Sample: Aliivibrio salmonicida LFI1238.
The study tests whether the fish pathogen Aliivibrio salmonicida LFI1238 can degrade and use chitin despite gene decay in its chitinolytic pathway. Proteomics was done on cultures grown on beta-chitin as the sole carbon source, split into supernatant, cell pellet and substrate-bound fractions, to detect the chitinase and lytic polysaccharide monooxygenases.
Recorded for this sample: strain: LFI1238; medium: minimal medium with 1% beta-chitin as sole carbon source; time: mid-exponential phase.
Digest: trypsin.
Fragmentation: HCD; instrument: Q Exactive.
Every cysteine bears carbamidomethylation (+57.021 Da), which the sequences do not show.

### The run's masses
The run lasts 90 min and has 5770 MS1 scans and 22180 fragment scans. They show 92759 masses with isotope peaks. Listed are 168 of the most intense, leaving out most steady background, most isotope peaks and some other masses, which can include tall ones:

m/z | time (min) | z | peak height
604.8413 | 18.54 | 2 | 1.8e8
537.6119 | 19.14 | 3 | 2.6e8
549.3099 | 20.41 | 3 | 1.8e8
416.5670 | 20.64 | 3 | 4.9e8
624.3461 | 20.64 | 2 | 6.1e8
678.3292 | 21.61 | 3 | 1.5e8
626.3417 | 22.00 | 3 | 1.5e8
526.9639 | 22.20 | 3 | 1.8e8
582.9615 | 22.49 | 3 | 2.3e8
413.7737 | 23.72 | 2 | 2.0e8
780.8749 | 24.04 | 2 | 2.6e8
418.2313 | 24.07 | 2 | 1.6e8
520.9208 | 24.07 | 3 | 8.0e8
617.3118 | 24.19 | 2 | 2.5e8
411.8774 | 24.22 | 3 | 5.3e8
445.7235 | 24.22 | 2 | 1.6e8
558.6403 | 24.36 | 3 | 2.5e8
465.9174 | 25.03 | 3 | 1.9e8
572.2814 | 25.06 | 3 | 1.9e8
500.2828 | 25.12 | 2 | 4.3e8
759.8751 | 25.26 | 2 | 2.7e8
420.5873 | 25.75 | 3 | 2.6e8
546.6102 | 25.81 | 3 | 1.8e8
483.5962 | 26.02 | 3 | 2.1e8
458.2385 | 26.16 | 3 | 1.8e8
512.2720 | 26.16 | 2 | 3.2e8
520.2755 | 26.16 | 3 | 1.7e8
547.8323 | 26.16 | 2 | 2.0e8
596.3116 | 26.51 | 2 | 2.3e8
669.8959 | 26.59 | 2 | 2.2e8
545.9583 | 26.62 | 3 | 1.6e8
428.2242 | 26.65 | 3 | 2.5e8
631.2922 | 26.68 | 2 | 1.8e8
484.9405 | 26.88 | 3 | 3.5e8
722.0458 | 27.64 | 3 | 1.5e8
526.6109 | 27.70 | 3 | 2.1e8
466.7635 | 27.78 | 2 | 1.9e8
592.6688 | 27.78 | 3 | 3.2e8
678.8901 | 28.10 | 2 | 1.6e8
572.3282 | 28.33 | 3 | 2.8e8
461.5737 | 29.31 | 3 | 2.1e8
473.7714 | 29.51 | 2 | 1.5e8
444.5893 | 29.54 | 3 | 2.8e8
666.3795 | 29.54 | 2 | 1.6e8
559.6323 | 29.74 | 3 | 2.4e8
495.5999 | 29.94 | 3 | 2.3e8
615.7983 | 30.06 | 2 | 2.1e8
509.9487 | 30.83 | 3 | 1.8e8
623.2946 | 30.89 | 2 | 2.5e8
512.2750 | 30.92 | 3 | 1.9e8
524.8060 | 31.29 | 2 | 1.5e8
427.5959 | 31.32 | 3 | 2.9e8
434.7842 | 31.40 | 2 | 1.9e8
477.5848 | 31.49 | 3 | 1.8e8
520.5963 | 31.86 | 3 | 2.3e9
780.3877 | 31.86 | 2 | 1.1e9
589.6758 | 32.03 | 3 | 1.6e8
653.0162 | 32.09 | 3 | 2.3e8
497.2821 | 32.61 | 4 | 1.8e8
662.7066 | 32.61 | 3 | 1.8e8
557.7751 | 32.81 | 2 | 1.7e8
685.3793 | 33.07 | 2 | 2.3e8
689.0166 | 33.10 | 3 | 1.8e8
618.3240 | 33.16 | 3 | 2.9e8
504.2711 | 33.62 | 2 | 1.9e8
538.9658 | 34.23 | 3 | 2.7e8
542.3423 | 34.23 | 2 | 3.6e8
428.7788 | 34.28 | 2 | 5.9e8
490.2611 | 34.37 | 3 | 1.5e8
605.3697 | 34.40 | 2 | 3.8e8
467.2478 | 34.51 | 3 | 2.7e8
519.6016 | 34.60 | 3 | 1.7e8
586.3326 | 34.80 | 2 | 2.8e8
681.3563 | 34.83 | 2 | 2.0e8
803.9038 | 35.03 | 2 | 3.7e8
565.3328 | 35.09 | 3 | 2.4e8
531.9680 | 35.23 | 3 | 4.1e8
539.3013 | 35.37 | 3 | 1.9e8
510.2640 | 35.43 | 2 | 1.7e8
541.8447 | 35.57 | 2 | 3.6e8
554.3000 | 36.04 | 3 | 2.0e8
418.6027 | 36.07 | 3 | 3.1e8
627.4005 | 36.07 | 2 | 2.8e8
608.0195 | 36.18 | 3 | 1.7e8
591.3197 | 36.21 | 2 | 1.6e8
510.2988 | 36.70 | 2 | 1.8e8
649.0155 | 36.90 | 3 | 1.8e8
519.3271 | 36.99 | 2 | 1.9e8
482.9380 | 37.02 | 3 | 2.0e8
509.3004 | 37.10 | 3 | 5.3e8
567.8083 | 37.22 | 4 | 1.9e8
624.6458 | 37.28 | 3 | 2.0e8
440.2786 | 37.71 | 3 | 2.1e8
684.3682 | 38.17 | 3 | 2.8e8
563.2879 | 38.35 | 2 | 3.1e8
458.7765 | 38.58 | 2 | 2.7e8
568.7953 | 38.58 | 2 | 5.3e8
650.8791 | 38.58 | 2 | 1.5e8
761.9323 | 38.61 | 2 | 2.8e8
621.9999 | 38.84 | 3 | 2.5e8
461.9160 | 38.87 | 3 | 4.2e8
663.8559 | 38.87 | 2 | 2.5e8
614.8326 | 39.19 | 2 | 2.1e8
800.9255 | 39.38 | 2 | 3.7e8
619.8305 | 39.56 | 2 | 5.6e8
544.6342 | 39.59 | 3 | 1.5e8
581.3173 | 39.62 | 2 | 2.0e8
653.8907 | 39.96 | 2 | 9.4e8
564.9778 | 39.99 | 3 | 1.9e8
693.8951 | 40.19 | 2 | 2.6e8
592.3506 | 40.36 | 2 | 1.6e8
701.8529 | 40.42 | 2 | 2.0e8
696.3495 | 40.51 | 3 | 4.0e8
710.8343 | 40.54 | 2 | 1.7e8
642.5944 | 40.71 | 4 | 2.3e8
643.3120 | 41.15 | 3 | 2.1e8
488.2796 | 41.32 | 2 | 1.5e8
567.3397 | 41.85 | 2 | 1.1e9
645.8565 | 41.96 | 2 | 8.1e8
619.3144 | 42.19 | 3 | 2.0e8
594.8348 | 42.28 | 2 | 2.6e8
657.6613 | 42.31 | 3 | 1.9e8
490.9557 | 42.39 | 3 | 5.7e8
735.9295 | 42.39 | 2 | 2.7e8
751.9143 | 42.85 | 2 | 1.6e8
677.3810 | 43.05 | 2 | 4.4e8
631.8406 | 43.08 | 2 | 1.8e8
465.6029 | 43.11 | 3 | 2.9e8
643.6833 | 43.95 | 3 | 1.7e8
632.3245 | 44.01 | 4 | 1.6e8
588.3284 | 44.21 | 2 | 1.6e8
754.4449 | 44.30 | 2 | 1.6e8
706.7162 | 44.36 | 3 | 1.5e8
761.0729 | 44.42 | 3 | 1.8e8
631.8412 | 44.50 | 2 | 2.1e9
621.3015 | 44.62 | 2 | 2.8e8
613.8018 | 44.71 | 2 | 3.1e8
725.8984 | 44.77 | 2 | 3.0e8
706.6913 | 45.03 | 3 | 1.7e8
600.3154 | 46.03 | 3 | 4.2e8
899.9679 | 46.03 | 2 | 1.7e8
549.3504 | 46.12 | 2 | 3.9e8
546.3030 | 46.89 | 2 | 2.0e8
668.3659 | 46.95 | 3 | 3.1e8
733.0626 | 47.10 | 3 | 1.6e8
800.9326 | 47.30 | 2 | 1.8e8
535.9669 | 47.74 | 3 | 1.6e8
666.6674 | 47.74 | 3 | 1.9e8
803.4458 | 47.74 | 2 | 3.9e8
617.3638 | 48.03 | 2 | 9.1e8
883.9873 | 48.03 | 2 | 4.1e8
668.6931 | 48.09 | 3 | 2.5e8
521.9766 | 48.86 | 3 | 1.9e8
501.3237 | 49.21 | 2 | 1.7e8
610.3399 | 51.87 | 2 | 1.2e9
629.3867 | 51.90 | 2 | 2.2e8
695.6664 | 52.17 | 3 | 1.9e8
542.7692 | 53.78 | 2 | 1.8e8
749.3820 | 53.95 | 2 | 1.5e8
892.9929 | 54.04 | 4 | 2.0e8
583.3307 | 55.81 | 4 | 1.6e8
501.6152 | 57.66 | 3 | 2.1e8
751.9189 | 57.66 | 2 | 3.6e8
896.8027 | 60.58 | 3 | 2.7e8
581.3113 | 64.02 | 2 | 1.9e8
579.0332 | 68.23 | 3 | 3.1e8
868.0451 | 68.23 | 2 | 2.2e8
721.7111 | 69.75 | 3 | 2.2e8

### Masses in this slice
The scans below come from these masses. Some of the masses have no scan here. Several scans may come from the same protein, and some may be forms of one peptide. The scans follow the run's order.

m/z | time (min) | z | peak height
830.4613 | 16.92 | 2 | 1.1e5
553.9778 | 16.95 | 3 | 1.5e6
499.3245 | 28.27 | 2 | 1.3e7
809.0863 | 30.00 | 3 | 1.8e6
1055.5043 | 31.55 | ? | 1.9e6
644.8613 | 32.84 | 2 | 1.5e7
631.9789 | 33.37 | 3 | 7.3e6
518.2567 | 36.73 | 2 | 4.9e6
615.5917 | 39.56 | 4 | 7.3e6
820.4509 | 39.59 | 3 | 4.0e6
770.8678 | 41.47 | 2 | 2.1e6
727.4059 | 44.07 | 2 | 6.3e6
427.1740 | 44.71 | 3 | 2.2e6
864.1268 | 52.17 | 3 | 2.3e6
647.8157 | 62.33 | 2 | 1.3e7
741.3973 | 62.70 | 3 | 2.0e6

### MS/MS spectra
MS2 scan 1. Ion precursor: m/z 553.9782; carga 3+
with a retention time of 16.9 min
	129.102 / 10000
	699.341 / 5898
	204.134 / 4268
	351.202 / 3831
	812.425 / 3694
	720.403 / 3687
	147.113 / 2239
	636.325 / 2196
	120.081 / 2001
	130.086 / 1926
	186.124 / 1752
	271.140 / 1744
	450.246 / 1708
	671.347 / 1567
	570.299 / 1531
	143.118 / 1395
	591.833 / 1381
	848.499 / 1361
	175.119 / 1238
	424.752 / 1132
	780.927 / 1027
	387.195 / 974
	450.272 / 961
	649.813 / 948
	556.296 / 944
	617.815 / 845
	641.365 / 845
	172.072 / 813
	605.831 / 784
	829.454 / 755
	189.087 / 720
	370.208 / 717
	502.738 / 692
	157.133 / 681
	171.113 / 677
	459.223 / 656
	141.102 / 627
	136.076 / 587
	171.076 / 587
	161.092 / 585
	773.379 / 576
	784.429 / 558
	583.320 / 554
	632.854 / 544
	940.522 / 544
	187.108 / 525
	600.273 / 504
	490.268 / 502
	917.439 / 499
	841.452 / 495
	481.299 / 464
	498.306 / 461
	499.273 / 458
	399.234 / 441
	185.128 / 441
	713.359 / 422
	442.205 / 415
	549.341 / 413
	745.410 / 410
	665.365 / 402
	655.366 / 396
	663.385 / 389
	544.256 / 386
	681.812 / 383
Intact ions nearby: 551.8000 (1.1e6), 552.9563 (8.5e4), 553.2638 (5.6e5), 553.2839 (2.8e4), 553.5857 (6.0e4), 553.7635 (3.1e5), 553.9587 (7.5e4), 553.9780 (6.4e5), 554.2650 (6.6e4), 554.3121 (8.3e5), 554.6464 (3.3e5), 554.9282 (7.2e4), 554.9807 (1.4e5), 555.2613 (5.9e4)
Proposed peptides:
  VAQRDEIKGNVVFGK, very high
From: Glutaredoxin (VSAL_I1529, B6ELB1)
Fragment ions:
	129.102 / 10000 (y1-H2O)
	699.341 / 5898 (b6)
	204.134 / 4268 (y2)
	351.202 / 3831 (y3)
	812.425 / 3694 (b7)
	720.403 / 3687 (y7)
	147.113 / 2239 (y1)
	636.325 / 2196 (none)
	120.081 / 2001 (immonium F)
	130.086 / 1926 (y1-NH3)
	186.124 / 1752 (y2-H2O)
	271.140 / 1744 (int. GNV)
	450.246 / 1708 (none)
	671.347 / 1567 (a6)
	570.299 / 1531 (b5)
	143.118 / 1395 (a2)
	591.833 / 1381 (none)
	848.499 / 1361 (y8)
	175.119 / 1238 (none)
	424.752 / 1132 (y8²⁺)
	780.927 / 1027 (y14²⁺)
	387.195 / 974 (none)
	450.272 / 961 (y4)
	649.813 / 948 (none)
	556.296 / 944 (b10²⁺)
	617.815 / 845 (none)
	641.365 / 845 (none)
	172.072 / 813 (int. GN)
	605.831 / 784 (b11²⁺)
	829.454 / 755 (none)
	189.087 / 720 (none)
	370.208 / 717 (int. GNVV)
	502.738 / 692 (none)
	157.133 / 681 (none)
	171.113 / 677 (b2)
	459.223 / 656 (none)
	141.102 / 627 (none)
	136.076 / 587 (none)
	171.076 / 587 (none)
	161.092 / 585 (none)
	773.379 / 576 (none)
	784.429 / 558 (a7)
	583.320 / 554 (none)
	632.854 / 544 (none)
	940.522 / 544 (b8)
	187.108 / 525 (y2-NH3)
	600.273 / 504 (none)
	490.268 / 502 (b9-H2O²⁺)
	917.439 / 499 (none)
	841.452 / 495 (none)
	481.299 / 464 (y9²⁺)
	498.306 / 461 (none)
	499.273 / 458 (b9²⁺)
	399.234 / 441 (int. KGNV)
	185.128 / 441 (none)
	713.359 / 422 (none)
	442.205 / 415 (none)
	549.341 / 413 (y5)
	745.410 / 410 (y13²⁺)
	665.365 / 402 (none)
	655.366 / 396 (b12²⁺)
	663.385 / 389 (y6)
	544.256 / 386 (none)
	681.812 / 383 (none)

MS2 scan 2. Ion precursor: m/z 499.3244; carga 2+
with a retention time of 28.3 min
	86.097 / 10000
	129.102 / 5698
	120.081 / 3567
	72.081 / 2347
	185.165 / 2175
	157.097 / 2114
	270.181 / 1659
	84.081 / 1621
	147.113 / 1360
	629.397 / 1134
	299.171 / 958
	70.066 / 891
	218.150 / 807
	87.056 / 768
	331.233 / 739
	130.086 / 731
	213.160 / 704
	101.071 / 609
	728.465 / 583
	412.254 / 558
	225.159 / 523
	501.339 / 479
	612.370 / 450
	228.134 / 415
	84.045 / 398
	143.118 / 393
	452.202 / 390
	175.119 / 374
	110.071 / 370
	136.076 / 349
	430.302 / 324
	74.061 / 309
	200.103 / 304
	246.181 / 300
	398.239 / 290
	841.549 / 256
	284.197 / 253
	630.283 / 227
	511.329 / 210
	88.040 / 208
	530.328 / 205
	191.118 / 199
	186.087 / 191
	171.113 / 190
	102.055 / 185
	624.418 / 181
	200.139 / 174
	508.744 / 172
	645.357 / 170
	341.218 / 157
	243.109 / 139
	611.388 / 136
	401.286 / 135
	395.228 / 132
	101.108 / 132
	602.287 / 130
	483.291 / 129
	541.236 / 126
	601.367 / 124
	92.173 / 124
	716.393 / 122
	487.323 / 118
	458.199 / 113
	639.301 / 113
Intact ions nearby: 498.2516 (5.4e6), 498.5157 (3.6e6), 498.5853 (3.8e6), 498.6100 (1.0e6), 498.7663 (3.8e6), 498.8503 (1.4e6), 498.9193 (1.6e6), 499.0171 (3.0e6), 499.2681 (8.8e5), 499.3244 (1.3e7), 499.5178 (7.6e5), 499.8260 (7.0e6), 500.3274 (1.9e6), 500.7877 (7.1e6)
Proposed peptides:
  GVLVQAVIAK, very high
From: Glutaredoxin (VSAL_I1529, B6ELB1)
Fragment ions:
	86.097 / 10000 (immonium L/I)
	129.102 / 5698 (a2)
	120.081 / 3567 (none)
	72.081 / 2347 (immonium V)
	185.165 / 2175 (int. VL-CO)
	157.097 / 2114 (b2)
	270.181 / 1659 (b3)
	84.081 / 1621 (immonium K-NH3)
	147.113 / 1360 (y1)
	629.397 / 1134 (y6)
	299.171 / 958 (int. VQA)
	70.066 / 891 (none)
	218.150 / 807 (y2)
	87.056 / 768 (none)
	331.233 / 739 (y3)
	130.086 / 731 (y1-NH3)
	213.160 / 704 (int. VL)
	101.071 / 609 (immonium Q)
	728.465 / 583 (y7)
	412.254 / 558 (int. LVQA)
	225.159 / 523 (none)
	501.339 / 479 (y5)
	612.370 / 450 (y6-NH3)
	228.134 / 415 (int. VQ)
	84.045 / 398 (immonium Q-NH3)
	143.118 / 393 (int. AV-CO)
	452.202 / 390 (none)
	175.119 / 374 (none)
	110.071 / 370 (none)
	136.076 / 349 (none)
	430.302 / 324 (y4)
	74.061 / 309 (none)
	200.103 / 304 (int. QA)
	246.181 / 300 (none)
	398.239 / 290 (int. VQAV)
	841.549 / 256 (y8)
	284.197 / 253 (int. AVI)
	630.283 / 227 (none)
	511.329 / 210 (none)
	88.040 / 208 (none)
	530.328 / 205 (none)
	191.118 / 199 (none)
	186.087 / 191 (none)
	171.113 / 190 (int. AV)
	102.055 / 185 (none)
	624.418 / 181 (none)
	200.139 / 174 (y2-H2O)
	508.744 / 172 (none)
	645.357 / 170 (none)
	341.218 / 157 (int. LVQ)
	243.109 / 139 (none)
	611.388 / 136 (none)
	401.286 / 135 (none)
	395.228 / 132 (none)
	101.108 / 132 (immonium K)
	602.287 / 130 (none)
	483.291 / 129 (none)
	541.236 / 126 (none)
	601.367 / 124 (none)
	92.173 / 124 (none)
	716.393 / 122 (none)
	487.323 / 118 (none)
	458.199 / 113 (none)
	639.301 / 113 (none)

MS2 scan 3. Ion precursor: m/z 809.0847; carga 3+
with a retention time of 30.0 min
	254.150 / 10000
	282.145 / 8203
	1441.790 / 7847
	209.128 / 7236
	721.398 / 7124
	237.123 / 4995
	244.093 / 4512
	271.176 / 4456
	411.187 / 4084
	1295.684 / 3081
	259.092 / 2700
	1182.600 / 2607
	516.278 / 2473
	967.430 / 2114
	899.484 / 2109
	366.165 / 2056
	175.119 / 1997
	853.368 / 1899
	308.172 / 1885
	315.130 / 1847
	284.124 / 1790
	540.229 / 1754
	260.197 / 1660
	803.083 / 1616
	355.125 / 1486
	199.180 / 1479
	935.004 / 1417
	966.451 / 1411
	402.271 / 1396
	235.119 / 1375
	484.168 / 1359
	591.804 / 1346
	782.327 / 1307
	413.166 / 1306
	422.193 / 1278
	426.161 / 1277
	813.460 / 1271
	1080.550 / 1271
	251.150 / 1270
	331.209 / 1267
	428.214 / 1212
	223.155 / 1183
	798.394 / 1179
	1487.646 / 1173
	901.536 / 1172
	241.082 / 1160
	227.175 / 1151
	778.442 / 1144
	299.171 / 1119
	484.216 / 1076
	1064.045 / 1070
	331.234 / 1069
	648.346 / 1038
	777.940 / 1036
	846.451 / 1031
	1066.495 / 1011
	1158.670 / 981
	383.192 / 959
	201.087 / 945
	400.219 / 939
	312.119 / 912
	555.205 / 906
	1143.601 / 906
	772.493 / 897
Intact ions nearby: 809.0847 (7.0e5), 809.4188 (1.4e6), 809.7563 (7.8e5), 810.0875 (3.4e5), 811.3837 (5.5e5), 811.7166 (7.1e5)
Proposed peptides: no reliable match

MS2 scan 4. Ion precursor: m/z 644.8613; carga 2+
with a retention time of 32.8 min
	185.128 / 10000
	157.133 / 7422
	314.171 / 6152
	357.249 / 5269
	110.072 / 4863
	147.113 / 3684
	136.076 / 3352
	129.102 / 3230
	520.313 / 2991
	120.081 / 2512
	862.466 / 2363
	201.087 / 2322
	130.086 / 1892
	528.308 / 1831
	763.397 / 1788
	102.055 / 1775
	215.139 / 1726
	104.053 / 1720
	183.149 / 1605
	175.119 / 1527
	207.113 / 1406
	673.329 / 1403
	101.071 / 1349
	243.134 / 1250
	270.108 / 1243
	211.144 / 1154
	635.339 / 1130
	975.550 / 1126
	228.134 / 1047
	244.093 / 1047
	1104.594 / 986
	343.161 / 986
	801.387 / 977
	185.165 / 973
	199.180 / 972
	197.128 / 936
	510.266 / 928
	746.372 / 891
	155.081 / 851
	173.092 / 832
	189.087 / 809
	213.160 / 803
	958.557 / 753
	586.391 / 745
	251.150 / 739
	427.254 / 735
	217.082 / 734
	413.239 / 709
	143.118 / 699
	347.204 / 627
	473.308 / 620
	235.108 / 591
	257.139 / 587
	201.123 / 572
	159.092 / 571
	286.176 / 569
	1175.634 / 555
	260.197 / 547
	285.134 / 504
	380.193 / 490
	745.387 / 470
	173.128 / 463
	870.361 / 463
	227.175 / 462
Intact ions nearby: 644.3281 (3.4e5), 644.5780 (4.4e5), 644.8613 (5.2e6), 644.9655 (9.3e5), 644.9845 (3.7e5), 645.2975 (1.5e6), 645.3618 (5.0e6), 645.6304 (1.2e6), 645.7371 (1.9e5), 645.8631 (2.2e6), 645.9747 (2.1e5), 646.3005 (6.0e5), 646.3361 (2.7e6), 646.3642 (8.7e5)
Proposed peptides:
  IAELVQDYPIK, very high
From: Amidotransferase (VSAL_I2392, B6EJU5)
Fragment ions:
	185.128 / 10000 (b2)
	157.133 / 7422 (a2)
	314.171 / 6152 (b3)
	357.249 / 5269 (y3)
	110.072 / 4863 (none)
	147.113 / 3684 (y1)
	136.076 / 3352 (immonium Y)
	129.102 / 3230 (y1-H2O)
	520.313 / 2991 (y4)
	120.081 / 2512 (none)
	862.466 / 2363 (y7)
	201.087 / 2322 (int. AE)
	130.086 / 1892 (y1-NH3)
	528.308 / 1831 (none)
	763.397 / 1788 (y6)
	102.055 / 1775 (immonium E)
	215.139 / 1726 (int. EL-CO)
	104.053 / 1720 (none)
	183.149 / 1605 (int. PI-CO)
	175.119 / 1527 (none)
	207.113 / 1406 (none)
	673.329 / 1403 (none)
	101.071 / 1349 (immonium Q)
	243.134 / 1250 (int. EL)
	270.108 / 1243 (none)
	211.144 / 1154 (int. PI)
	635.339 / 1130 (y5)
	975.550 / 1126 (y8)
	228.134 / 1047 (int. VQ)
	244.093 / 1047 (int. QD)
	1104.594 / 986 (y9)
	343.161 / 986 (int. VQD)
	801.387 / 977 (none)
	185.165 / 973 (int. LV-CO)
	199.180 / 972 (none)
	197.128 / 936 (none)
	510.266 / 928 (none)
	746.372 / 891 (y6-NH3)
	155.081 / 851 (none)
	173.092 / 832 (int. AE-CO)
	189.087 / 809 (none)
	213.160 / 803 (int. LV)
	958.557 / 753 (none)
	586.391 / 745 (none)
	251.150 / 739 (none)
	427.254 / 735 (b4)
	217.082 / 734 (none)
	413.239 / 709 (int. AELV)
	143.118 / 699 (none)
	347.204 / 627 (none)
	473.308 / 620 (none)
	235.108 / 591 (none)
	257.139 / 587 (none)
	201.123 / 572 (none)
	159.092 / 571 (none)
	286.176 / 569 (a3)
	1175.634 / 555 (y10)
	260.197 / 547 (y2)
	285.134 / 504 (none)
	380.193 / 490 (none)
	745.387 / 470 (y6-H2O)
	173.128 / 463 (none)
	870.361 / 463 (none)
	227.175 / 462 (none)

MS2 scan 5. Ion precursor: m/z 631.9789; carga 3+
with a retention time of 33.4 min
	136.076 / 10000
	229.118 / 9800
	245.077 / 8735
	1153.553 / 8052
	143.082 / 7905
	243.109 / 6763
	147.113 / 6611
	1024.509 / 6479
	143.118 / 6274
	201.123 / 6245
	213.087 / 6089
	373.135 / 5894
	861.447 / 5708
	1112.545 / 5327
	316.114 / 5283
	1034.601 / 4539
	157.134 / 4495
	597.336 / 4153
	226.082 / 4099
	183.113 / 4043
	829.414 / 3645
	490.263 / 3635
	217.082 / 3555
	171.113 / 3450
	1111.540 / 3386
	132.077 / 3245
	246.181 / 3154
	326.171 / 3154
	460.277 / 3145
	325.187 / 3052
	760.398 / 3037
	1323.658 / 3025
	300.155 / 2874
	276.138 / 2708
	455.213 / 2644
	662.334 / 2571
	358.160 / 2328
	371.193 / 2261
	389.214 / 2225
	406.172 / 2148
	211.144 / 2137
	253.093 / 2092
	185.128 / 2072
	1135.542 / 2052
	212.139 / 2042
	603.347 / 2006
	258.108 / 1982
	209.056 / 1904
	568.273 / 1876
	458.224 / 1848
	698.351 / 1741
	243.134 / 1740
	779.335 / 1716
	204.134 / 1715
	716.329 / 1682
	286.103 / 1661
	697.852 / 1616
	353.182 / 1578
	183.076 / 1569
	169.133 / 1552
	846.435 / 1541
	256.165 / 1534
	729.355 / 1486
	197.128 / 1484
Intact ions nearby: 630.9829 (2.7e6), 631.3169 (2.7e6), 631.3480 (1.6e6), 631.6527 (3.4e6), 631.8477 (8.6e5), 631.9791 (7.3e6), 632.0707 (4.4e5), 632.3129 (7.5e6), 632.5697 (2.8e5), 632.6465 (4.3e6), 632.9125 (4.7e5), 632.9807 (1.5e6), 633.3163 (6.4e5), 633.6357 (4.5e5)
Proposed peptides:
  AALDEAGIEYTYHDVVK, very high
From: Glutaredoxin (VSAL_I1529, B6ELB1)
Fragment ions:
	136.076 / 10000 (immonium Y)
	229.118 / 9800 (none)
	245.077 / 8735 (none)
	1153.553 / 8052 (y9)
	143.082 / 7905 (b2)
	243.109 / 6763 (none)
	147.113 / 6611 (y1)
	1024.509 / 6479 (y8)
	143.118 / 6274 (none)
	201.123 / 6245 (none)
	213.087 / 6089 (none)
	373.135 / 5894 (int. DEAG)
	861.447 / 5708 (y7)
	1112.545 / 5327 (none)
	316.114 / 5283 (int. DEA)
	1034.601 / 4539 (none)
	157.134 / 4495 (none)
	597.336 / 4153 (y5)
	226.082 / 4099 (none)
	183.113 / 4043 (none)
	829.414 / 3645 (none)
	490.263 / 3635 (none)
	217.082 / 3555 (none)
	171.113 / 3450 (none)
	1111.540 / 3386 (none)
	132.077 / 3245 (none)
	246.181 / 3154 (y2)
	326.171 / 3154 (none)
	460.277 / 3145 (y4)
	325.187 / 3052 (none)
	760.398 / 3037 (y6)
	1323.658 / 3025 (y11)
	300.155 / 2874 (int. ALD)
	276.138 / 2708 (none)
	455.213 / 2644 (none)
	662.334 / 2571 (y11²⁺)
	358.160 / 2328 (int. LDE)
	371.193 / 2261 (b4)
	389.214 / 2225 (none)
	406.172 / 2148 (none)
	211.144 / 2137 (none)
	253.093 / 2092 (none)
	185.128 / 2072 (none)
	1135.542 / 2052 (y9-H2O)
	212.139 / 2042 (none)
	603.347 / 2006 (none)
	258.108 / 1982 (int. EAG)
	209.056 / 1904 (none)
	568.273 / 1876 (y9-H2O²⁺)
	458.224 / 1848 (none)
	698.351 / 1741 (y12²⁺ 13C)
	243.134 / 1740 (none)
	779.335 / 1716 (none)
	204.134 / 1715 (none)
	716.329 / 1682 (none)
	286.103 / 1661 (none)
	697.852 / 1616 (y12²⁺)
	353.182 / 1578 (b4-H2O)
	183.076 / 1569 (none)
	169.133 / 1552 (none)
	846.435 / 1541 (none)
	256.165 / 1534 (b3)
	729.355 / 1486 (none)
	197.128 / 1484 (none)

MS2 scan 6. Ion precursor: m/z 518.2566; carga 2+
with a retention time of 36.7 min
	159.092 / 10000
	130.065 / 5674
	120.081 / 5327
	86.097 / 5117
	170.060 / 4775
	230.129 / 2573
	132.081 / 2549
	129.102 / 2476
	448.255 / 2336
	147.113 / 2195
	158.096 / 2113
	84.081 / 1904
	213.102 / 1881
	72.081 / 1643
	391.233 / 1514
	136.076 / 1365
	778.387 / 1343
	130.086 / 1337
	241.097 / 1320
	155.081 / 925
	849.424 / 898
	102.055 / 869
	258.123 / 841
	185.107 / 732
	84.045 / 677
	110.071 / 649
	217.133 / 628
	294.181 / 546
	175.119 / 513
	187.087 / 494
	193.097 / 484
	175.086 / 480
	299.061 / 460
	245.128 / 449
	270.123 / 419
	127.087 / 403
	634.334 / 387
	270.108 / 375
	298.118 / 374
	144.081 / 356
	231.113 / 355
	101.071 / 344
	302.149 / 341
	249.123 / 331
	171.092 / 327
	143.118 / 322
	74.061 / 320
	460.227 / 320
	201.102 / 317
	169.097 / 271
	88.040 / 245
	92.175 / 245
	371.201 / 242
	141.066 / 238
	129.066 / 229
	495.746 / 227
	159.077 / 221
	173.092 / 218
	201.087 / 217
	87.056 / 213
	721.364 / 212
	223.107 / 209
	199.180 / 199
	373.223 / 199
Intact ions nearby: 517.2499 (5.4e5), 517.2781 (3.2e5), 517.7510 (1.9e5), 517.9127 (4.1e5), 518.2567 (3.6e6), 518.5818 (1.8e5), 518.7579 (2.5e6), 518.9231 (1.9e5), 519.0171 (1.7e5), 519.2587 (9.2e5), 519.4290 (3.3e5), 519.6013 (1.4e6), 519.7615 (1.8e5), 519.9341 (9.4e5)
Proposed peptides:
  WAGSWGPFK, very high
From: Glutaredoxin (VSAL_I1529, B6ELB1)
Fragment ions:
	159.092 / 10000 (immonium W)
	130.065 / 5674 (none)
	120.081 / 5327 (immonium F)
	86.097 / 5117 (none)
	170.060 / 4775 (none)
	230.129 / 2573 (a2)
	132.081 / 2549 (none)
	129.102 / 2476 (y1-H2O)
	448.255 / 2336 (y4)
	147.113 / 2195 (y1)
	158.096 / 2113 (none)
	84.081 / 1904 (immonium K-NH3)
	213.102 / 1881 (none)
	72.081 / 1643 (none)
	391.233 / 1514 (y3)
	136.076 / 1365 (none)
	778.387 / 1343 (y7)
	130.086 / 1337 (y1-NH3)
	241.097 / 1320 (none)
	155.081 / 925 (none)
	849.424 / 898 (y8)
	102.055 / 869 (none)
	258.123 / 841 (b2)
	185.107 / 732 (none)
	84.045 / 677 (none)
	110.071 / 649 (none)
	217.133 / 628 (none)
	294.181 / 546 (y2)
	175.119 / 513 (none)
	187.087 / 494 (none)
	193.097 / 484 (none)
	175.086 / 480 (none)
	299.061 / 460 (none)
	245.128 / 449 (none)
	270.123 / 419 (none)
	127.087 / 403 (none)
	634.334 / 387 (y5)
	270.108 / 375 (none)
	298.118 / 374 (none)
	144.081 / 356 (none)
	231.113 / 355 (none)
	101.071 / 344 (none)
	302.149 / 341 (int. GPF)
	249.123 / 331 (none)
	171.092 / 327 (none)
	143.118 / 322 (none)
	74.061 / 320 (none)
	460.227 / 320 (none)
	201.102 / 317 (none)
	169.097 / 271 (none)
	88.040 / 245 (none)
	92.175 / 245 (none)
	371.201 / 242 (none)
	141.066 / 238 (none)
	129.066 / 229 (none)
	495.746 / 227 (none)
	159.077 / 221 (none)
	173.092 / 218 (none)
	201.087 / 217 (none)
	87.056 / 213 (none)
	721.364 / 212 (y6)
	223.107 / 209 (none)
	199.180 / 199 (none)
	373.223 / 199 (y3-H2O)

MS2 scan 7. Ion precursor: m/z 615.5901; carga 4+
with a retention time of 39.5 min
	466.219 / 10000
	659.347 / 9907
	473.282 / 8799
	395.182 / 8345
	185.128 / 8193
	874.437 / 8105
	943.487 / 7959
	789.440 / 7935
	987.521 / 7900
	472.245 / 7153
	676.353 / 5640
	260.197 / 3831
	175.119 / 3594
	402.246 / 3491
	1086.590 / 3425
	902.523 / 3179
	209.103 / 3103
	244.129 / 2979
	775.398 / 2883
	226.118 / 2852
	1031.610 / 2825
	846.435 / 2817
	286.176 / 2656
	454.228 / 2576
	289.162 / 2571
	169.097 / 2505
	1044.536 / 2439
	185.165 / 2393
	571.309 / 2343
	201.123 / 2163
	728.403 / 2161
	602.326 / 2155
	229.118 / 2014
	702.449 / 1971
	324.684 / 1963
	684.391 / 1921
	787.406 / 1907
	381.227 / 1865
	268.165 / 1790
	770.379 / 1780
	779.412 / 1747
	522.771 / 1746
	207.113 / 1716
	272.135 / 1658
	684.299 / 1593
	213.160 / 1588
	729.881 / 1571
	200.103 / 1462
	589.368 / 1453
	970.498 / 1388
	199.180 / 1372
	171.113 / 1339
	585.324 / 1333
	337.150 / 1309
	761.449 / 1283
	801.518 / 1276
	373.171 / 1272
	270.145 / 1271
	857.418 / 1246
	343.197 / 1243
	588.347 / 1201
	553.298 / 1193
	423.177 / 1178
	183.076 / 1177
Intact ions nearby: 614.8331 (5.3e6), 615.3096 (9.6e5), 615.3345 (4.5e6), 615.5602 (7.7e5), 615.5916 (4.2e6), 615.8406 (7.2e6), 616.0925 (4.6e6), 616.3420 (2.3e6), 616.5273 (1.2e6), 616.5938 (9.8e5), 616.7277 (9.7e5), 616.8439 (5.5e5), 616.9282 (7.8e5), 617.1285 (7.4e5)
Proposed peptides:
  AWHAPIIIVEDKVISQGEALNR, very high
From: Glutaredoxin (VSAL_I1529, B6ELB1)
Fragment ions:
	466.219 / 10000 (b4)
	659.347 / 9907 (y6)
	473.282 / 8799 (y4)
	395.182 / 8345 (b3)
	185.128 / 8193 (none)
	874.437 / 8105 (y8)
	943.487 / 7959 (none)
	789.440 / 7935 (b7)
	987.521 / 7900 (y9)
	472.245 / 7153 (none)
	676.353 / 5640 (b6)
	260.197 / 3831 (none)
	175.119 / 3594 (y1)
	402.246 / 3491 (y3)
	1086.590 / 3425 (y10)
	902.523 / 3179 (b8)
	209.103 / 3103 (int. HA)
	244.129 / 2979 (int. DK)
	775.398 / 2883 (none)
	226.118 / 2852 (none)
	1031.610 / 2825 (none)
	846.435 / 2817 (none)
	286.176 / 2656 (none)
	454.228 / 2576 (none)
	289.162 / 2571 (y2)
	169.097 / 2505 (int. AP)
	1044.536 / 2439 (none)
	185.165 / 2393 (int. IV-CO)
	571.309 / 2343 (none)
	201.123 / 2163 (int. IS)
	728.403 / 2161 (b13-NH3²⁺)
	602.326 / 2155 (y5)
	229.118 / 2014 (int. VE)
	702.449 / 1971 (none)
	324.684 / 1963 (none)
	684.391 / 1921 (none)
	787.406 / 1907 (y7)
	381.227 / 1865 (none)
	268.165 / 1790 (none)
	770.379 / 1780 (y7-NH3)
	779.412 / 1747 (y14²⁺)
	522.771 / 1746 (none)
	207.113 / 1716 (none)
	272.135 / 1658 (y2-NH3)
	684.299 / 1593 (none)
	213.160 / 1588 (int. IV)
	729.881 / 1571 (y13²⁺)
	200.103 / 1462 (none)
	589.368 / 1453 (none)
	970.498 / 1388 (y9-NH3)
	199.180 / 1372 (none)
	171.113 / 1339 (none)
	585.324 / 1333 (none)
	337.150 / 1309 (none)
	761.449 / 1283 (a7)
	801.518 / 1276 (none)
	373.171 / 1272 (int. EDK)
	270.145 / 1271 (none)
	857.418 / 1246 (y8-NH3)
	343.197 / 1243 (int. DKV)
	588.347 / 1201 (none)
	553.298 / 1193 (none)
	423.177 / 1178 (none)
	183.076 / 1177 (none)
Probably co-isolated: AITPAVWDDLK (2+), giving 185.128 b2; 260.197 y2; 286.176 b3; 775.398 y6; 846.435 y7; 943.487 y8; 1044.536 y9

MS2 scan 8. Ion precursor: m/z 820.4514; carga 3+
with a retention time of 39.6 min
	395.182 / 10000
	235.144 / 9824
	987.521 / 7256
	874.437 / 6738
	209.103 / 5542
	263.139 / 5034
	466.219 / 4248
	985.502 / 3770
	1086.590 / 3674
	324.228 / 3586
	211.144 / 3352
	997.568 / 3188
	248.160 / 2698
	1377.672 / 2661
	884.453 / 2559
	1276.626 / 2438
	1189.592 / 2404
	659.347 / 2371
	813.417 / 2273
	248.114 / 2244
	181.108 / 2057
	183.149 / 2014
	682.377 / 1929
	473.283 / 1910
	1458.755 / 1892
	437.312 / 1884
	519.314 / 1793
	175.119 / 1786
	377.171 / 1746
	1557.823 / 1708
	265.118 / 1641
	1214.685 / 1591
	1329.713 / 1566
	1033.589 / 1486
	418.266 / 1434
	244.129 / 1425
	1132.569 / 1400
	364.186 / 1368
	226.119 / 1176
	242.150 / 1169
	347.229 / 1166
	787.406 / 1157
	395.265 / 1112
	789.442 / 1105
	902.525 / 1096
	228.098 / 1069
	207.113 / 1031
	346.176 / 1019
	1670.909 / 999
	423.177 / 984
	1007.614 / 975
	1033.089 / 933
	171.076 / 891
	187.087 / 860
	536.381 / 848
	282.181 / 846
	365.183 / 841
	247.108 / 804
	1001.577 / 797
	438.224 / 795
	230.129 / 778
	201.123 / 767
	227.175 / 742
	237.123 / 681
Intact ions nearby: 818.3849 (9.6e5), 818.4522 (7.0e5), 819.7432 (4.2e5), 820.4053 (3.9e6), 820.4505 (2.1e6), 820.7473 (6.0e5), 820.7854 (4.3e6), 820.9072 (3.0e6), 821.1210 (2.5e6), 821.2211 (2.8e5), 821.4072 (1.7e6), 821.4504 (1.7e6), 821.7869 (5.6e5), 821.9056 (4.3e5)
Same neutral mass as scan 7, in a different charge state and at about the same time. Shared peaks include that scan's b8, y1, y4, y6, y7, y8, y9 and y10.
Proposed peptides:
  AWHAPIIIVEDKVISQGEALNR, very high
From: Glutaredoxin (VSAL_I1529, B6ELB1)
Fragment ions:
	395.182 / 10000 (b3)
	235.144 / 9824 (none)
	987.521 / 7256 (y9)
	874.437 / 6738 (y8)
	209.103 / 5542 (int. HA)
	263.139 / 5034 (none)
	466.219 / 4248 (b4)
	985.502 / 3770 (none)
	1086.590 / 3674 (y10)
	324.228 / 3586 (int. PII)
	211.144 / 3352 (int. PI)
	997.568 / 3188 (y18²⁺)
	248.160 / 2698 (none)
	1377.672 / 2661 (none)
	884.453 / 2559 (none)
	1276.626 / 2438 (none)
	1189.592 / 2404 (none)
	659.347 / 2371 (y6)
	813.417 / 2273 (none)
	248.114 / 2244 (none)
	181.108 / 2057 (int. HA-CO)
	183.149 / 2014 (int. PI-CO)
	682.377 / 1929 (none)
	473.283 / 1910 (y4)
	1458.755 / 1892 (y13)
	437.312 / 1884 (int. PIII)
	519.314 / 1793 (none)
	175.119 / 1786 (y1)
	377.171 / 1746 (b3-H2O)
	1557.823 / 1708 (y14)
	265.118 / 1641 (none)
	1214.685 / 1591 (y11)
	1329.713 / 1566 (y12)
	1033.589 / 1486 (y19²⁺ 13C)
	418.266 / 1434 (none)
	244.129 / 1425 (int. DK)
	1132.569 / 1400 (none)
	364.186 / 1368 (none)
	226.119 / 1176 (none)
	242.150 / 1169 (none)
	347.229 / 1166 (none)
	787.406 / 1157 (y7)
	395.265 / 1112 (int. APII)
	789.442 / 1105 (b7)
	902.525 / 1096 (b8)
	228.098 / 1069 (none)
	207.113 / 1031 (none)
	346.176 / 1019 (none)
	1670.909 / 999 (y15)
	423.177 / 984 (none)
	1007.614 / 975 (none)
	1033.089 / 933 (y19²⁺)
	171.076 / 891 (none)
	187.087 / 860 (none)
	536.381 / 848 (int. PIIIV)
	282.181 / 846 (int. API)
	365.183 / 841 (none)
	247.108 / 804 (none)
	1001.577 / 797 (none)
	438.224 / 795 (a4)
	230.129 / 778 (a2)
	201.123 / 767 (int. IS)
	227.175 / 742 (int. II)
	237.123 / 681 (none)
Probably co-isolated: VYTSGFTAMYTAVTK (2+), giving 248.160 y2; 263.139 b2; 347.229 y3; 364.186 b3; 418.266 y4; 519.314 y5; 682.377 y6; 813.417 y7; 884.453 y8; 985.502 y9; 1132.569 y10; 1189.592 y11; 1276.626 y12; 1377.672 y13

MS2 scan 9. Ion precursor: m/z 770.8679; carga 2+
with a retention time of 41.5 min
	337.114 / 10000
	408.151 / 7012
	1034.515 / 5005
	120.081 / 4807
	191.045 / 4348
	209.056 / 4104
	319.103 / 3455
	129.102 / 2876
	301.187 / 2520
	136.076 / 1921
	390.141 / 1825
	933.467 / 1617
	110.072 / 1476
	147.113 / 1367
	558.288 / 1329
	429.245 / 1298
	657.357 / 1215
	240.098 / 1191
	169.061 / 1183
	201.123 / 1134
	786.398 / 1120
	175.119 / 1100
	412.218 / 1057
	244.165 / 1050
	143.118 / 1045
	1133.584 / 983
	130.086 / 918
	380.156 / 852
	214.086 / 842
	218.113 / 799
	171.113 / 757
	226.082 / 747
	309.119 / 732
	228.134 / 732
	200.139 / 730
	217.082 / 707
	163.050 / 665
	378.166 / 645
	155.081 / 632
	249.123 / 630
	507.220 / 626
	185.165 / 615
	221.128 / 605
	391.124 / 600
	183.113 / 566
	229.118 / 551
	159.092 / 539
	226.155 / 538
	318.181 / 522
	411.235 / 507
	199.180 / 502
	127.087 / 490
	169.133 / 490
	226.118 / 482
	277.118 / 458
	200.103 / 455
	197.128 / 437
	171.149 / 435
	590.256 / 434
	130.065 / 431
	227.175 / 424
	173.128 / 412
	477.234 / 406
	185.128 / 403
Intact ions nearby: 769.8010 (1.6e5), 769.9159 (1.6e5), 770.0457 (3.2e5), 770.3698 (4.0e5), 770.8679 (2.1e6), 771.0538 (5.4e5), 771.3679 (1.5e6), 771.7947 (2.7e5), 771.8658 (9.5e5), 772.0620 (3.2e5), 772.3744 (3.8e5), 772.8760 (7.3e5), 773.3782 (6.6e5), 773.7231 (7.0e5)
Proposed peptides: no reliable match

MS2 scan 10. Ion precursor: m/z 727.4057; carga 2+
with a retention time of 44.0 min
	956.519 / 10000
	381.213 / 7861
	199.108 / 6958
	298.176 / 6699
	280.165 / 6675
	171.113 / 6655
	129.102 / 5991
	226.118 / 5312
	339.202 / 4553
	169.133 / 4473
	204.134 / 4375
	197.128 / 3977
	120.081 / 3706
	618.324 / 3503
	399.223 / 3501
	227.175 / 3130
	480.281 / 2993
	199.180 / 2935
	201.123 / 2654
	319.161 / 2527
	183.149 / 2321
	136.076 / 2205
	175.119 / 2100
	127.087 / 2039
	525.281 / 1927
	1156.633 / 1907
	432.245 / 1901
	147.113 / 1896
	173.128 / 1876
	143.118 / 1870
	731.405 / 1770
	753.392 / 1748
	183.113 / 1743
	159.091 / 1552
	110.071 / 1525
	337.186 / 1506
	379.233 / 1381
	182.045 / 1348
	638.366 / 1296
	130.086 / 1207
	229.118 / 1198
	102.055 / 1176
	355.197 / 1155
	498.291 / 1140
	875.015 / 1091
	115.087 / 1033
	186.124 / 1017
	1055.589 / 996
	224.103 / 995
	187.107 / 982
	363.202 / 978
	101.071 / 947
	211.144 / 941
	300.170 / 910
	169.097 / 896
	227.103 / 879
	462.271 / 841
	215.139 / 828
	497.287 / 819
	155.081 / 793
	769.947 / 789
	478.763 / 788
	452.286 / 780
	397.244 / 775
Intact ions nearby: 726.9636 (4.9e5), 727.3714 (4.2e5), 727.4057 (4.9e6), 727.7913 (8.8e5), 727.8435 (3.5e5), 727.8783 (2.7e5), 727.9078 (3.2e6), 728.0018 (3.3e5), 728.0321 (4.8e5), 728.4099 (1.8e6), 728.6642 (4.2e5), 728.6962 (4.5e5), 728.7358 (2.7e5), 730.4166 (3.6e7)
Proposed peptides:
  TPVTVPQIWLDGK, very high
From: Glutaredoxin (VSAL_I1529, B6ELB1)
Fragment ions:
	956.519 / 10000 (y8)
	381.213 / 7861 (b4-H2O)
	199.108 / 6958 (b2)
	298.176 / 6699 (b3)
	280.165 / 6675 (b3-H2O)
	171.113 / 6655 (a2)
	129.102 / 5991 (y1-H2O)
	226.118 / 5312 (int. PQ)
	339.202 / 4553 (int. PQI)
	169.133 / 4473 (int. PV-CO)
	204.134 / 4375 (y2)
	197.128 / 3977 (int. PV)
	120.081 / 3706 (none)
	618.324 / 3503 (y5)
	399.223 / 3501 (b4)
	227.175 / 3130 (none)
	480.281 / 2993 (b5-H2O)
	199.180 / 2935 (none)
	201.123 / 2654 (int. VT)
	319.161 / 2527 (y3)
	183.149 / 2321 (none)
	136.076 / 2205 (none)
	175.119 / 2100 (none)
	127.087 / 2039 (none)
	525.281 / 1927 (int. PQIW)
	1156.633 / 1907 (y10)
	432.245 / 1901 (y4)
	147.113 / 1896 (y1)
	173.128 / 1876 (int. VT-CO)
	143.118 / 1870 (none)
	731.405 / 1770 (y6)
	753.392 / 1748 (int. PQIWLD)
	183.113 / 1743 (int. VT-H2O)
	159.091 / 1552 (immonium W)
	110.071 / 1525 (none)
	337.186 / 1506 (none)
	379.233 / 1381 (none)
	182.045 / 1348 (none)
	638.366 / 1296 (int. PQIWL)
	130.086 / 1207 (y1-NH3)
	229.118 / 1198 (int. LD)
	102.055 / 1176 (none)
	355.197 / 1155 (none)
	498.291 / 1140 (b5)
	875.015 / 1091 (none)
	115.087 / 1033 (none)
	186.124 / 1017 (y2-H2O)
	1055.589 / 996 (y9)
	224.103 / 995 (none)
	187.107 / 982 (y2-NH3)
	363.202 / 978 (none)
	101.071 / 947 (immonium Q)
	211.144 / 941 (none)
	300.170 / 910 (int. IW)
	169.097 / 896 (none)
	227.103 / 879 (none)
	462.271 / 841 (none)
	215.139 / 828 (none)
	497.287 / 819 (none)
	155.081 / 793 (none)
	769.947 / 789 (none)
	478.763 / 788 (y8²⁺)
	452.286 / 780 (none)
	397.244 / 775 (int. PVTV)

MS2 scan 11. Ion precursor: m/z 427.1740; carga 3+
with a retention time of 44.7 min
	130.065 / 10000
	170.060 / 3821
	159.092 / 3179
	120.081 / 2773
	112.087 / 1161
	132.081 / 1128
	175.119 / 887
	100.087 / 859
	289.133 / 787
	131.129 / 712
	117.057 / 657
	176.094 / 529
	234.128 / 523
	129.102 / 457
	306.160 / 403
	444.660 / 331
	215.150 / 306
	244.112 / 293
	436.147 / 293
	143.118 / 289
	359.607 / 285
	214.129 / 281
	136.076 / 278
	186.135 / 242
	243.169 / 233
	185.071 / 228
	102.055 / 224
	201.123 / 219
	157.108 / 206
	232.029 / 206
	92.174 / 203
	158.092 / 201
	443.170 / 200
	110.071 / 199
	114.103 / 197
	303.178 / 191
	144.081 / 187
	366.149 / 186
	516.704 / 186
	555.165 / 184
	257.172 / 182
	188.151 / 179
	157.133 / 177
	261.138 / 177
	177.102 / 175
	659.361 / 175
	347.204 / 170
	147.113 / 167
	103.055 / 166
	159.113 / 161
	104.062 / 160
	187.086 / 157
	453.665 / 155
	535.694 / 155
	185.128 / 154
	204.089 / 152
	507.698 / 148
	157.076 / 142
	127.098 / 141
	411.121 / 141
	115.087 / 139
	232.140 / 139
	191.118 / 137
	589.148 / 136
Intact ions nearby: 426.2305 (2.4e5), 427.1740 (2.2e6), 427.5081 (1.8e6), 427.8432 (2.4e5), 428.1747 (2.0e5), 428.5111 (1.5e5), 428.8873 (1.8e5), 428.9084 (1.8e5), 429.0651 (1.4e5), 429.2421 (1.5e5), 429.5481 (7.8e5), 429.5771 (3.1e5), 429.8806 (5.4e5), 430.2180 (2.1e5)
Proposed peptides: no peptide assigned

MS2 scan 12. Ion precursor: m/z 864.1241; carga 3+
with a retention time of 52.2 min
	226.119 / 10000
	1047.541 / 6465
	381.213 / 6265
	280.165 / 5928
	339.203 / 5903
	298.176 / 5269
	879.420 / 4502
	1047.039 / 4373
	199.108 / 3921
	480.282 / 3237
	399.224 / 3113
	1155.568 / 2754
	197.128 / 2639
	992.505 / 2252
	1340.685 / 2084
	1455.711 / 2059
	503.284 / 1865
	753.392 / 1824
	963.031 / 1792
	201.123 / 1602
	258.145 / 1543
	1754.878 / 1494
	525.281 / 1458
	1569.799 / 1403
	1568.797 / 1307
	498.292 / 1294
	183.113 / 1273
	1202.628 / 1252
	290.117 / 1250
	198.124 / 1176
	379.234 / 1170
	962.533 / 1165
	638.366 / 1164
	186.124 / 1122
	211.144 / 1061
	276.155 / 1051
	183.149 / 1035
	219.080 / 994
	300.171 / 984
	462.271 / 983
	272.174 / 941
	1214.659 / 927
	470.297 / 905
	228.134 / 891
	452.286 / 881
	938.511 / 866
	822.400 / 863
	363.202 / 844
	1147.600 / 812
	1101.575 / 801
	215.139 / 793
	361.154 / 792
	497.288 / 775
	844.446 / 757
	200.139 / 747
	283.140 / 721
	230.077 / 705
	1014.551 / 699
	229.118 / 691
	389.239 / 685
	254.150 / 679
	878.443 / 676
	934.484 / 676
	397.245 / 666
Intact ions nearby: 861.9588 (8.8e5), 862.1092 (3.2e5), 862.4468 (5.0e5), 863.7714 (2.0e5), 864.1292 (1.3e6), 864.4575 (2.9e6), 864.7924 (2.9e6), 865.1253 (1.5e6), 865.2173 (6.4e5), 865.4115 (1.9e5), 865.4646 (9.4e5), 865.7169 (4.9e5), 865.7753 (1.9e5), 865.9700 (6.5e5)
Against scan 10, this peptide measures about 1136.55 Da heavier. The peaks in common include that scan's b2, b3, b4 and b5. Moved by the same mass, divided by the ion's charge: that scan's y2 to 1340.685 (y12 here), y3 to 1455.711 (y13 here), y4 to 1568.797 (y14 here), y5 to 1754.878 (y15 here), y8²⁺ to 1047.039 (y18²⁺ here).
Proposed peptides:
  TPVTVPQIWLDGKYIGGFDNLEK, very high
From: Glutaredoxin (VSAL_I1529, B6ELB1)
Fragment ions:
	226.119 / 10000 (int. PQ)
	1047.541 / 6465 (y18²⁺ 13C)
	381.213 / 6265 (b4-H2O)
	280.165 / 5928 (b3-H2O)
	339.203 / 5903 (int. PQI)
	298.176 / 5269 (b3)
	879.420 / 4502 (y8)
	1047.039 / 4373 (y18²⁺)
	199.108 / 3921 (b2)
	480.282 / 3237 (b5-H2O)
	399.224 / 3113 (b4)
	1155.568 / 2754 (y10)
	197.128 / 2639 (int. PV)
	992.505 / 2252 (y9)
	1340.685 / 2084 (y12)
	1455.711 / 2059 (y13)
	503.284 / 1865 (y4)
	753.392 / 1824 (int. PQIWLD)
	963.031 / 1792 (none)
	201.123 / 1602 (int. VT)
	258.145 / 1543 (y2-H2O)
	1754.878 / 1494 (y15)
	525.281 / 1458 (int. PQIW)
	1569.799 / 1403 (y14 13C)
	1568.797 / 1307 (y14)
	498.292 / 1294 (b5)
	183.113 / 1273 (int. VT-H2O)
	1202.628 / 1252 (none)
	290.117 / 1250 (none)
	198.124 / 1176 (int. PQ-CO)
	379.234 / 1170 (none)
	962.533 / 1165 (none)
	638.366 / 1164 (int. PQIWL)
	186.124 / 1122 (int. GK)
	211.144 / 1061 (none)
	276.155 / 1051 (y2)
	183.149 / 1035 (none)
	219.080 / 994 (none)
	300.171 / 984 (int. IW)
	462.271 / 983 (int. GKYI)
	272.174 / 941 (int. IW-CO)
	1214.659 / 927 (none)
	470.297 / 905 (a5)
	228.134 / 891 (int. NL)
	452.286 / 881 (none)
	938.511 / 866 (none)
	822.400 / 863 (y7)
	363.202 / 844 (none)
	1147.600 / 812 (none)
	1101.575 / 801 (b20²⁺)
	215.139 / 793 (none)
	361.154 / 792 (none)
	497.288 / 775 (none)
	844.446 / 757 (none)
	200.139 / 747 (int. NL-CO)
	283.140 / 721 (none)
	230.077 / 705 (int. DN)
	1014.551 / 699 (none)
	229.118 / 691 (int. LD)
	389.239 / 685 (y3)
	254.150 / 679 (none)
	878.443 / 676 (none)
	934.484 / 676 (y16²⁺)
	397.245 / 666 (int. PVTV)

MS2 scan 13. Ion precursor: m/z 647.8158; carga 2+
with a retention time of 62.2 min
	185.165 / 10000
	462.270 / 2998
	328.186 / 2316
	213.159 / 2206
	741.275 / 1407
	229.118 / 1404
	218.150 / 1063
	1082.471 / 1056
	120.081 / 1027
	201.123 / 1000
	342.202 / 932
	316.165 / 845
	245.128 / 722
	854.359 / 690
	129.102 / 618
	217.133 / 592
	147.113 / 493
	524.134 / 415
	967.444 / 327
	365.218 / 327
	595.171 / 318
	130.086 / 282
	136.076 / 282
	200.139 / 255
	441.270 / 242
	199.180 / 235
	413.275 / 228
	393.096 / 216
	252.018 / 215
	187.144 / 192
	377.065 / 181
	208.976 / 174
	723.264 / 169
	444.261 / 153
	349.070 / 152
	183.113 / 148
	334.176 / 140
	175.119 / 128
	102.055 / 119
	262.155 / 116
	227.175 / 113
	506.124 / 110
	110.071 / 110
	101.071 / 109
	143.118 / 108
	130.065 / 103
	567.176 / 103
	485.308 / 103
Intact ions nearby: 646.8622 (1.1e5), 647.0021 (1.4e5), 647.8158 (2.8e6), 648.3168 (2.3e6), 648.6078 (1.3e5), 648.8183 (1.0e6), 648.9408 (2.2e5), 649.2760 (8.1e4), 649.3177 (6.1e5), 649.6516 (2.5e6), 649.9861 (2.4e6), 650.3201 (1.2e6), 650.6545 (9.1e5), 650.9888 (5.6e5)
Proposed peptides:
  VEVYEENGVEK, very low
From: Alpha-1,4 glucan phosphorylase (malP, B6EQ29), if the peptide is right
Fragment ions:
	185.165 / 10000 (none)
	462.270 / 2998 (none)
	328.186 / 2316 (b3)
	213.159 / 2206 (none)
	741.275 / 1407 (none)
	229.118 / 1404 (b2)
	218.150 / 1063 (none)
	1082.471 / 1056 (none)
	120.081 / 1027 (none)
	201.123 / 1000 (a2)
	342.202 / 932 (none)
	316.165 / 845 (none)
	245.128 / 722 (none)
	854.359 / 690 (none)
	129.102 / 618 (y1-H2O)
	217.133 / 592 (none)
	147.113 / 493 (y1)
	524.134 / 415 (none)
	967.444 / 327 (y8)
	365.218 / 327 (none)
	595.171 / 318 (none)
	130.086 / 282 (y1-NH3)
	136.076 / 282 (immonium Y)
	200.139 / 255 (none)
	441.270 / 242 (none)
	199.180 / 235 (none)
	413.275 / 228 (none)
	393.096 / 216 (none)
	252.018 / 215 (none)
	187.144 / 192 (none)
	377.065 / 181 (none)
	208.976 / 174 (none)
	723.264 / 169 (none)
	444.261 / 153 (none)
	349.070 / 152 (none)
	183.113 / 148 (none)
	334.176 / 140 (none)
	175.119 / 128 (none)
	102.055 / 119 (immonium E)
	262.155 / 116 (none)
	227.175 / 113 (none)
	506.124 / 110 (none)
	110.071 / 110 (none)
	101.071 / 109 (none)
	143.118 / 108 (none)
	130.065 / 103 (none)
	567.176 / 103 (none)
	485.308 / 103 (none)

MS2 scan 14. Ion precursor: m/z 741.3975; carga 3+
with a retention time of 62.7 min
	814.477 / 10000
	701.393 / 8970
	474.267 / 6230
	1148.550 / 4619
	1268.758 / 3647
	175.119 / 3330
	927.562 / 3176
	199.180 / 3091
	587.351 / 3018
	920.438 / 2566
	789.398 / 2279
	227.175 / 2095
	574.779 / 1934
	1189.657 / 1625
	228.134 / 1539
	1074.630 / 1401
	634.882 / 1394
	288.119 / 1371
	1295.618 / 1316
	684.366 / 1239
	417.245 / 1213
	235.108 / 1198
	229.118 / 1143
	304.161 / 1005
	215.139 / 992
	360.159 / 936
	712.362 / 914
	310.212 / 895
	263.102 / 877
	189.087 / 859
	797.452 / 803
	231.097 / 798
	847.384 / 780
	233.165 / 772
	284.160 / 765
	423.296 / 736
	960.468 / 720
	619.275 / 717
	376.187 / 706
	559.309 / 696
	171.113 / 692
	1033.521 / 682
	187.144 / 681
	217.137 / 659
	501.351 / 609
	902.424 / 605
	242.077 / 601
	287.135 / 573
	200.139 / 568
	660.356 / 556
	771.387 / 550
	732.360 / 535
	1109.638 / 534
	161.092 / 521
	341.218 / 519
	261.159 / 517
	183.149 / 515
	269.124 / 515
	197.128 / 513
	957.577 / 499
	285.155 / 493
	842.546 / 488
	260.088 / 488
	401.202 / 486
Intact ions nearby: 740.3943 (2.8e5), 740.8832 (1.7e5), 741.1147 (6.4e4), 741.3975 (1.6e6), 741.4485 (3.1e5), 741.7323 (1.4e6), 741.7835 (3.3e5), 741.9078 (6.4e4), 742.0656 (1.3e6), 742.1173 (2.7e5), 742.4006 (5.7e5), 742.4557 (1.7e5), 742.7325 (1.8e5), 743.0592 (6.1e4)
Proposed peptides:
  TSIKETEMLDFLINLGLER, very high
From: Phage replication repressor RstR (rstR, B6ERQ0)
Fragment ions:
	814.477 / 10000 (y7)
	701.393 / 8970 (y6)
	474.267 / 6230 (y4)
	1148.550 / 4619 (b10)
	1268.758 / 3647 (none)
	175.119 / 3330 (y1)
	927.562 / 3176 (y8)
	199.180 / 3091 (none)
	587.351 / 3018 (y5)
	920.438 / 2566 (b8)
	789.398 / 2279 (b7)
	227.175 / 2095 (none)
	574.779 / 1934 (b10²⁺)
	1189.657 / 1625 (y10)
	228.134 / 1539 (int. IN)
	1074.630 / 1401 (y9)
	634.882 / 1394 (none)
	288.119 / 1371 (none)
	1295.618 / 1316 (b11)
	684.366 / 1239 (y6-NH3)
	417.245 / 1213 (y3)
	235.108 / 1198 (int. DF-CO)
	229.118 / 1143 (int. LD)
	304.161 / 1005 (y2)
	215.139 / 992 (none)
	360.159 / 936 (int. MLD)
	712.362 / 914 (none)
	310.212 / 895 (none)
	263.102 / 877 (int. DF)
	189.087 / 859 (b2)
	797.452 / 803 (y7-NH3)
	231.097 / 798 (int. ET)
	847.384 / 780 (none)
	233.165 / 772 (int. FL-CO)
	284.160 / 765 (b3-H2O)
	423.296 / 736 (none)
	960.468 / 720 (none)
	619.275 / 717 (none)
	376.187 / 706 (int. LDF)
	559.309 / 696 (b5)
	171.113 / 692 (int. LG)
	1033.521 / 682 (b9)
	187.144 / 681 (none)
	217.137 / 659 (none)
	501.351 / 609 (none)
	902.424 / 605 (b8-H2O)
	242.077 / 601 (none)
	287.135 / 573 (y2-NH3)
	200.139 / 568 (int. IN-CO)
	660.356 / 556 (b6)
	771.387 / 550 (b7-H2O)
	732.360 / 535 (none)
	1109.638 / 534 (none)
	161.092 / 521 (a2)
	341.218 / 519 (int. LIN)
	261.159 / 517 (int. FL)
	183.149 / 515 (none)
	269.124 / 515 (none)
	197.128 / 513 (none)
	957.577 / 499 (none)
	285.155 / 493 (int. NLG)
	842.546 / 488 (none)
	260.088 / 488 (none)
	401.202 / 486 (none)
Probably co-isolated: LIITITEGIPTLDLLDVKVR (3+), giving 227.175 b2; 501.351 y4; 842.546 y7; 957.577 y8; 1268.758 y11

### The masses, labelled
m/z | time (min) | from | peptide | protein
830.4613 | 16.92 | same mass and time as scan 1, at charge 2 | VAQRDEIKGNVVFGK | Glutaredoxin (B6ELB1)
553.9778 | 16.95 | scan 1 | VAQRDEIKGNVVFGK | Glutaredoxin (B6ELB1)
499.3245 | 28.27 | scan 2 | GVLVQAVIAK | Glutaredoxin (B6ELB1)
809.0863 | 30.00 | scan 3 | unassigned | -
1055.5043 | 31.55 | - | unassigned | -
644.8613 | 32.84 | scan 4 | IAELVQDYPIK | Amidotransferase (B6EJU5)
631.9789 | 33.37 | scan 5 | AALDEAGIEYTYHDVVK | Glutaredoxin (B6ELB1)
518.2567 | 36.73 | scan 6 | WAGSWGPFK | Glutaredoxin (B6ELB1)
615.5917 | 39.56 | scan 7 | AWHAPIIIVEDKVISQGEALNR | Glutaredoxin (B6ELB1)
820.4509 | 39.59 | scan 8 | AWHAPIIIVEDKVISQGEALNR | Glutaredoxin (B6ELB1)
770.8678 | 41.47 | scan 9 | unassigned | -
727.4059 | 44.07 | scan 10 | TPVTVPQIWLDGK | Glutaredoxin (B6ELB1)
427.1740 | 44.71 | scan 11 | unassigned | -
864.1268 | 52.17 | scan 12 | TPVTVPQIWLDGKYIGGFDNLEK | Glutaredoxin (B6ELB1)
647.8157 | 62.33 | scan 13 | VEVYEENGVEK (only a guess) | malP, if the peptide is right
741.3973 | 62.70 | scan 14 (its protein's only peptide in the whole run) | TSIKETEMLDFLINLGLER | rstR (rests on one peptide)

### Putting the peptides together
- Scans 1, 2, 5, 6, 7, 8, 10 and 12: 7 peptides of Glutaredoxin (VSAL_I1529, B6ELB1). These scans cover residues 11-19, 66-112, 123-139 and 159-181 of its 187 residues.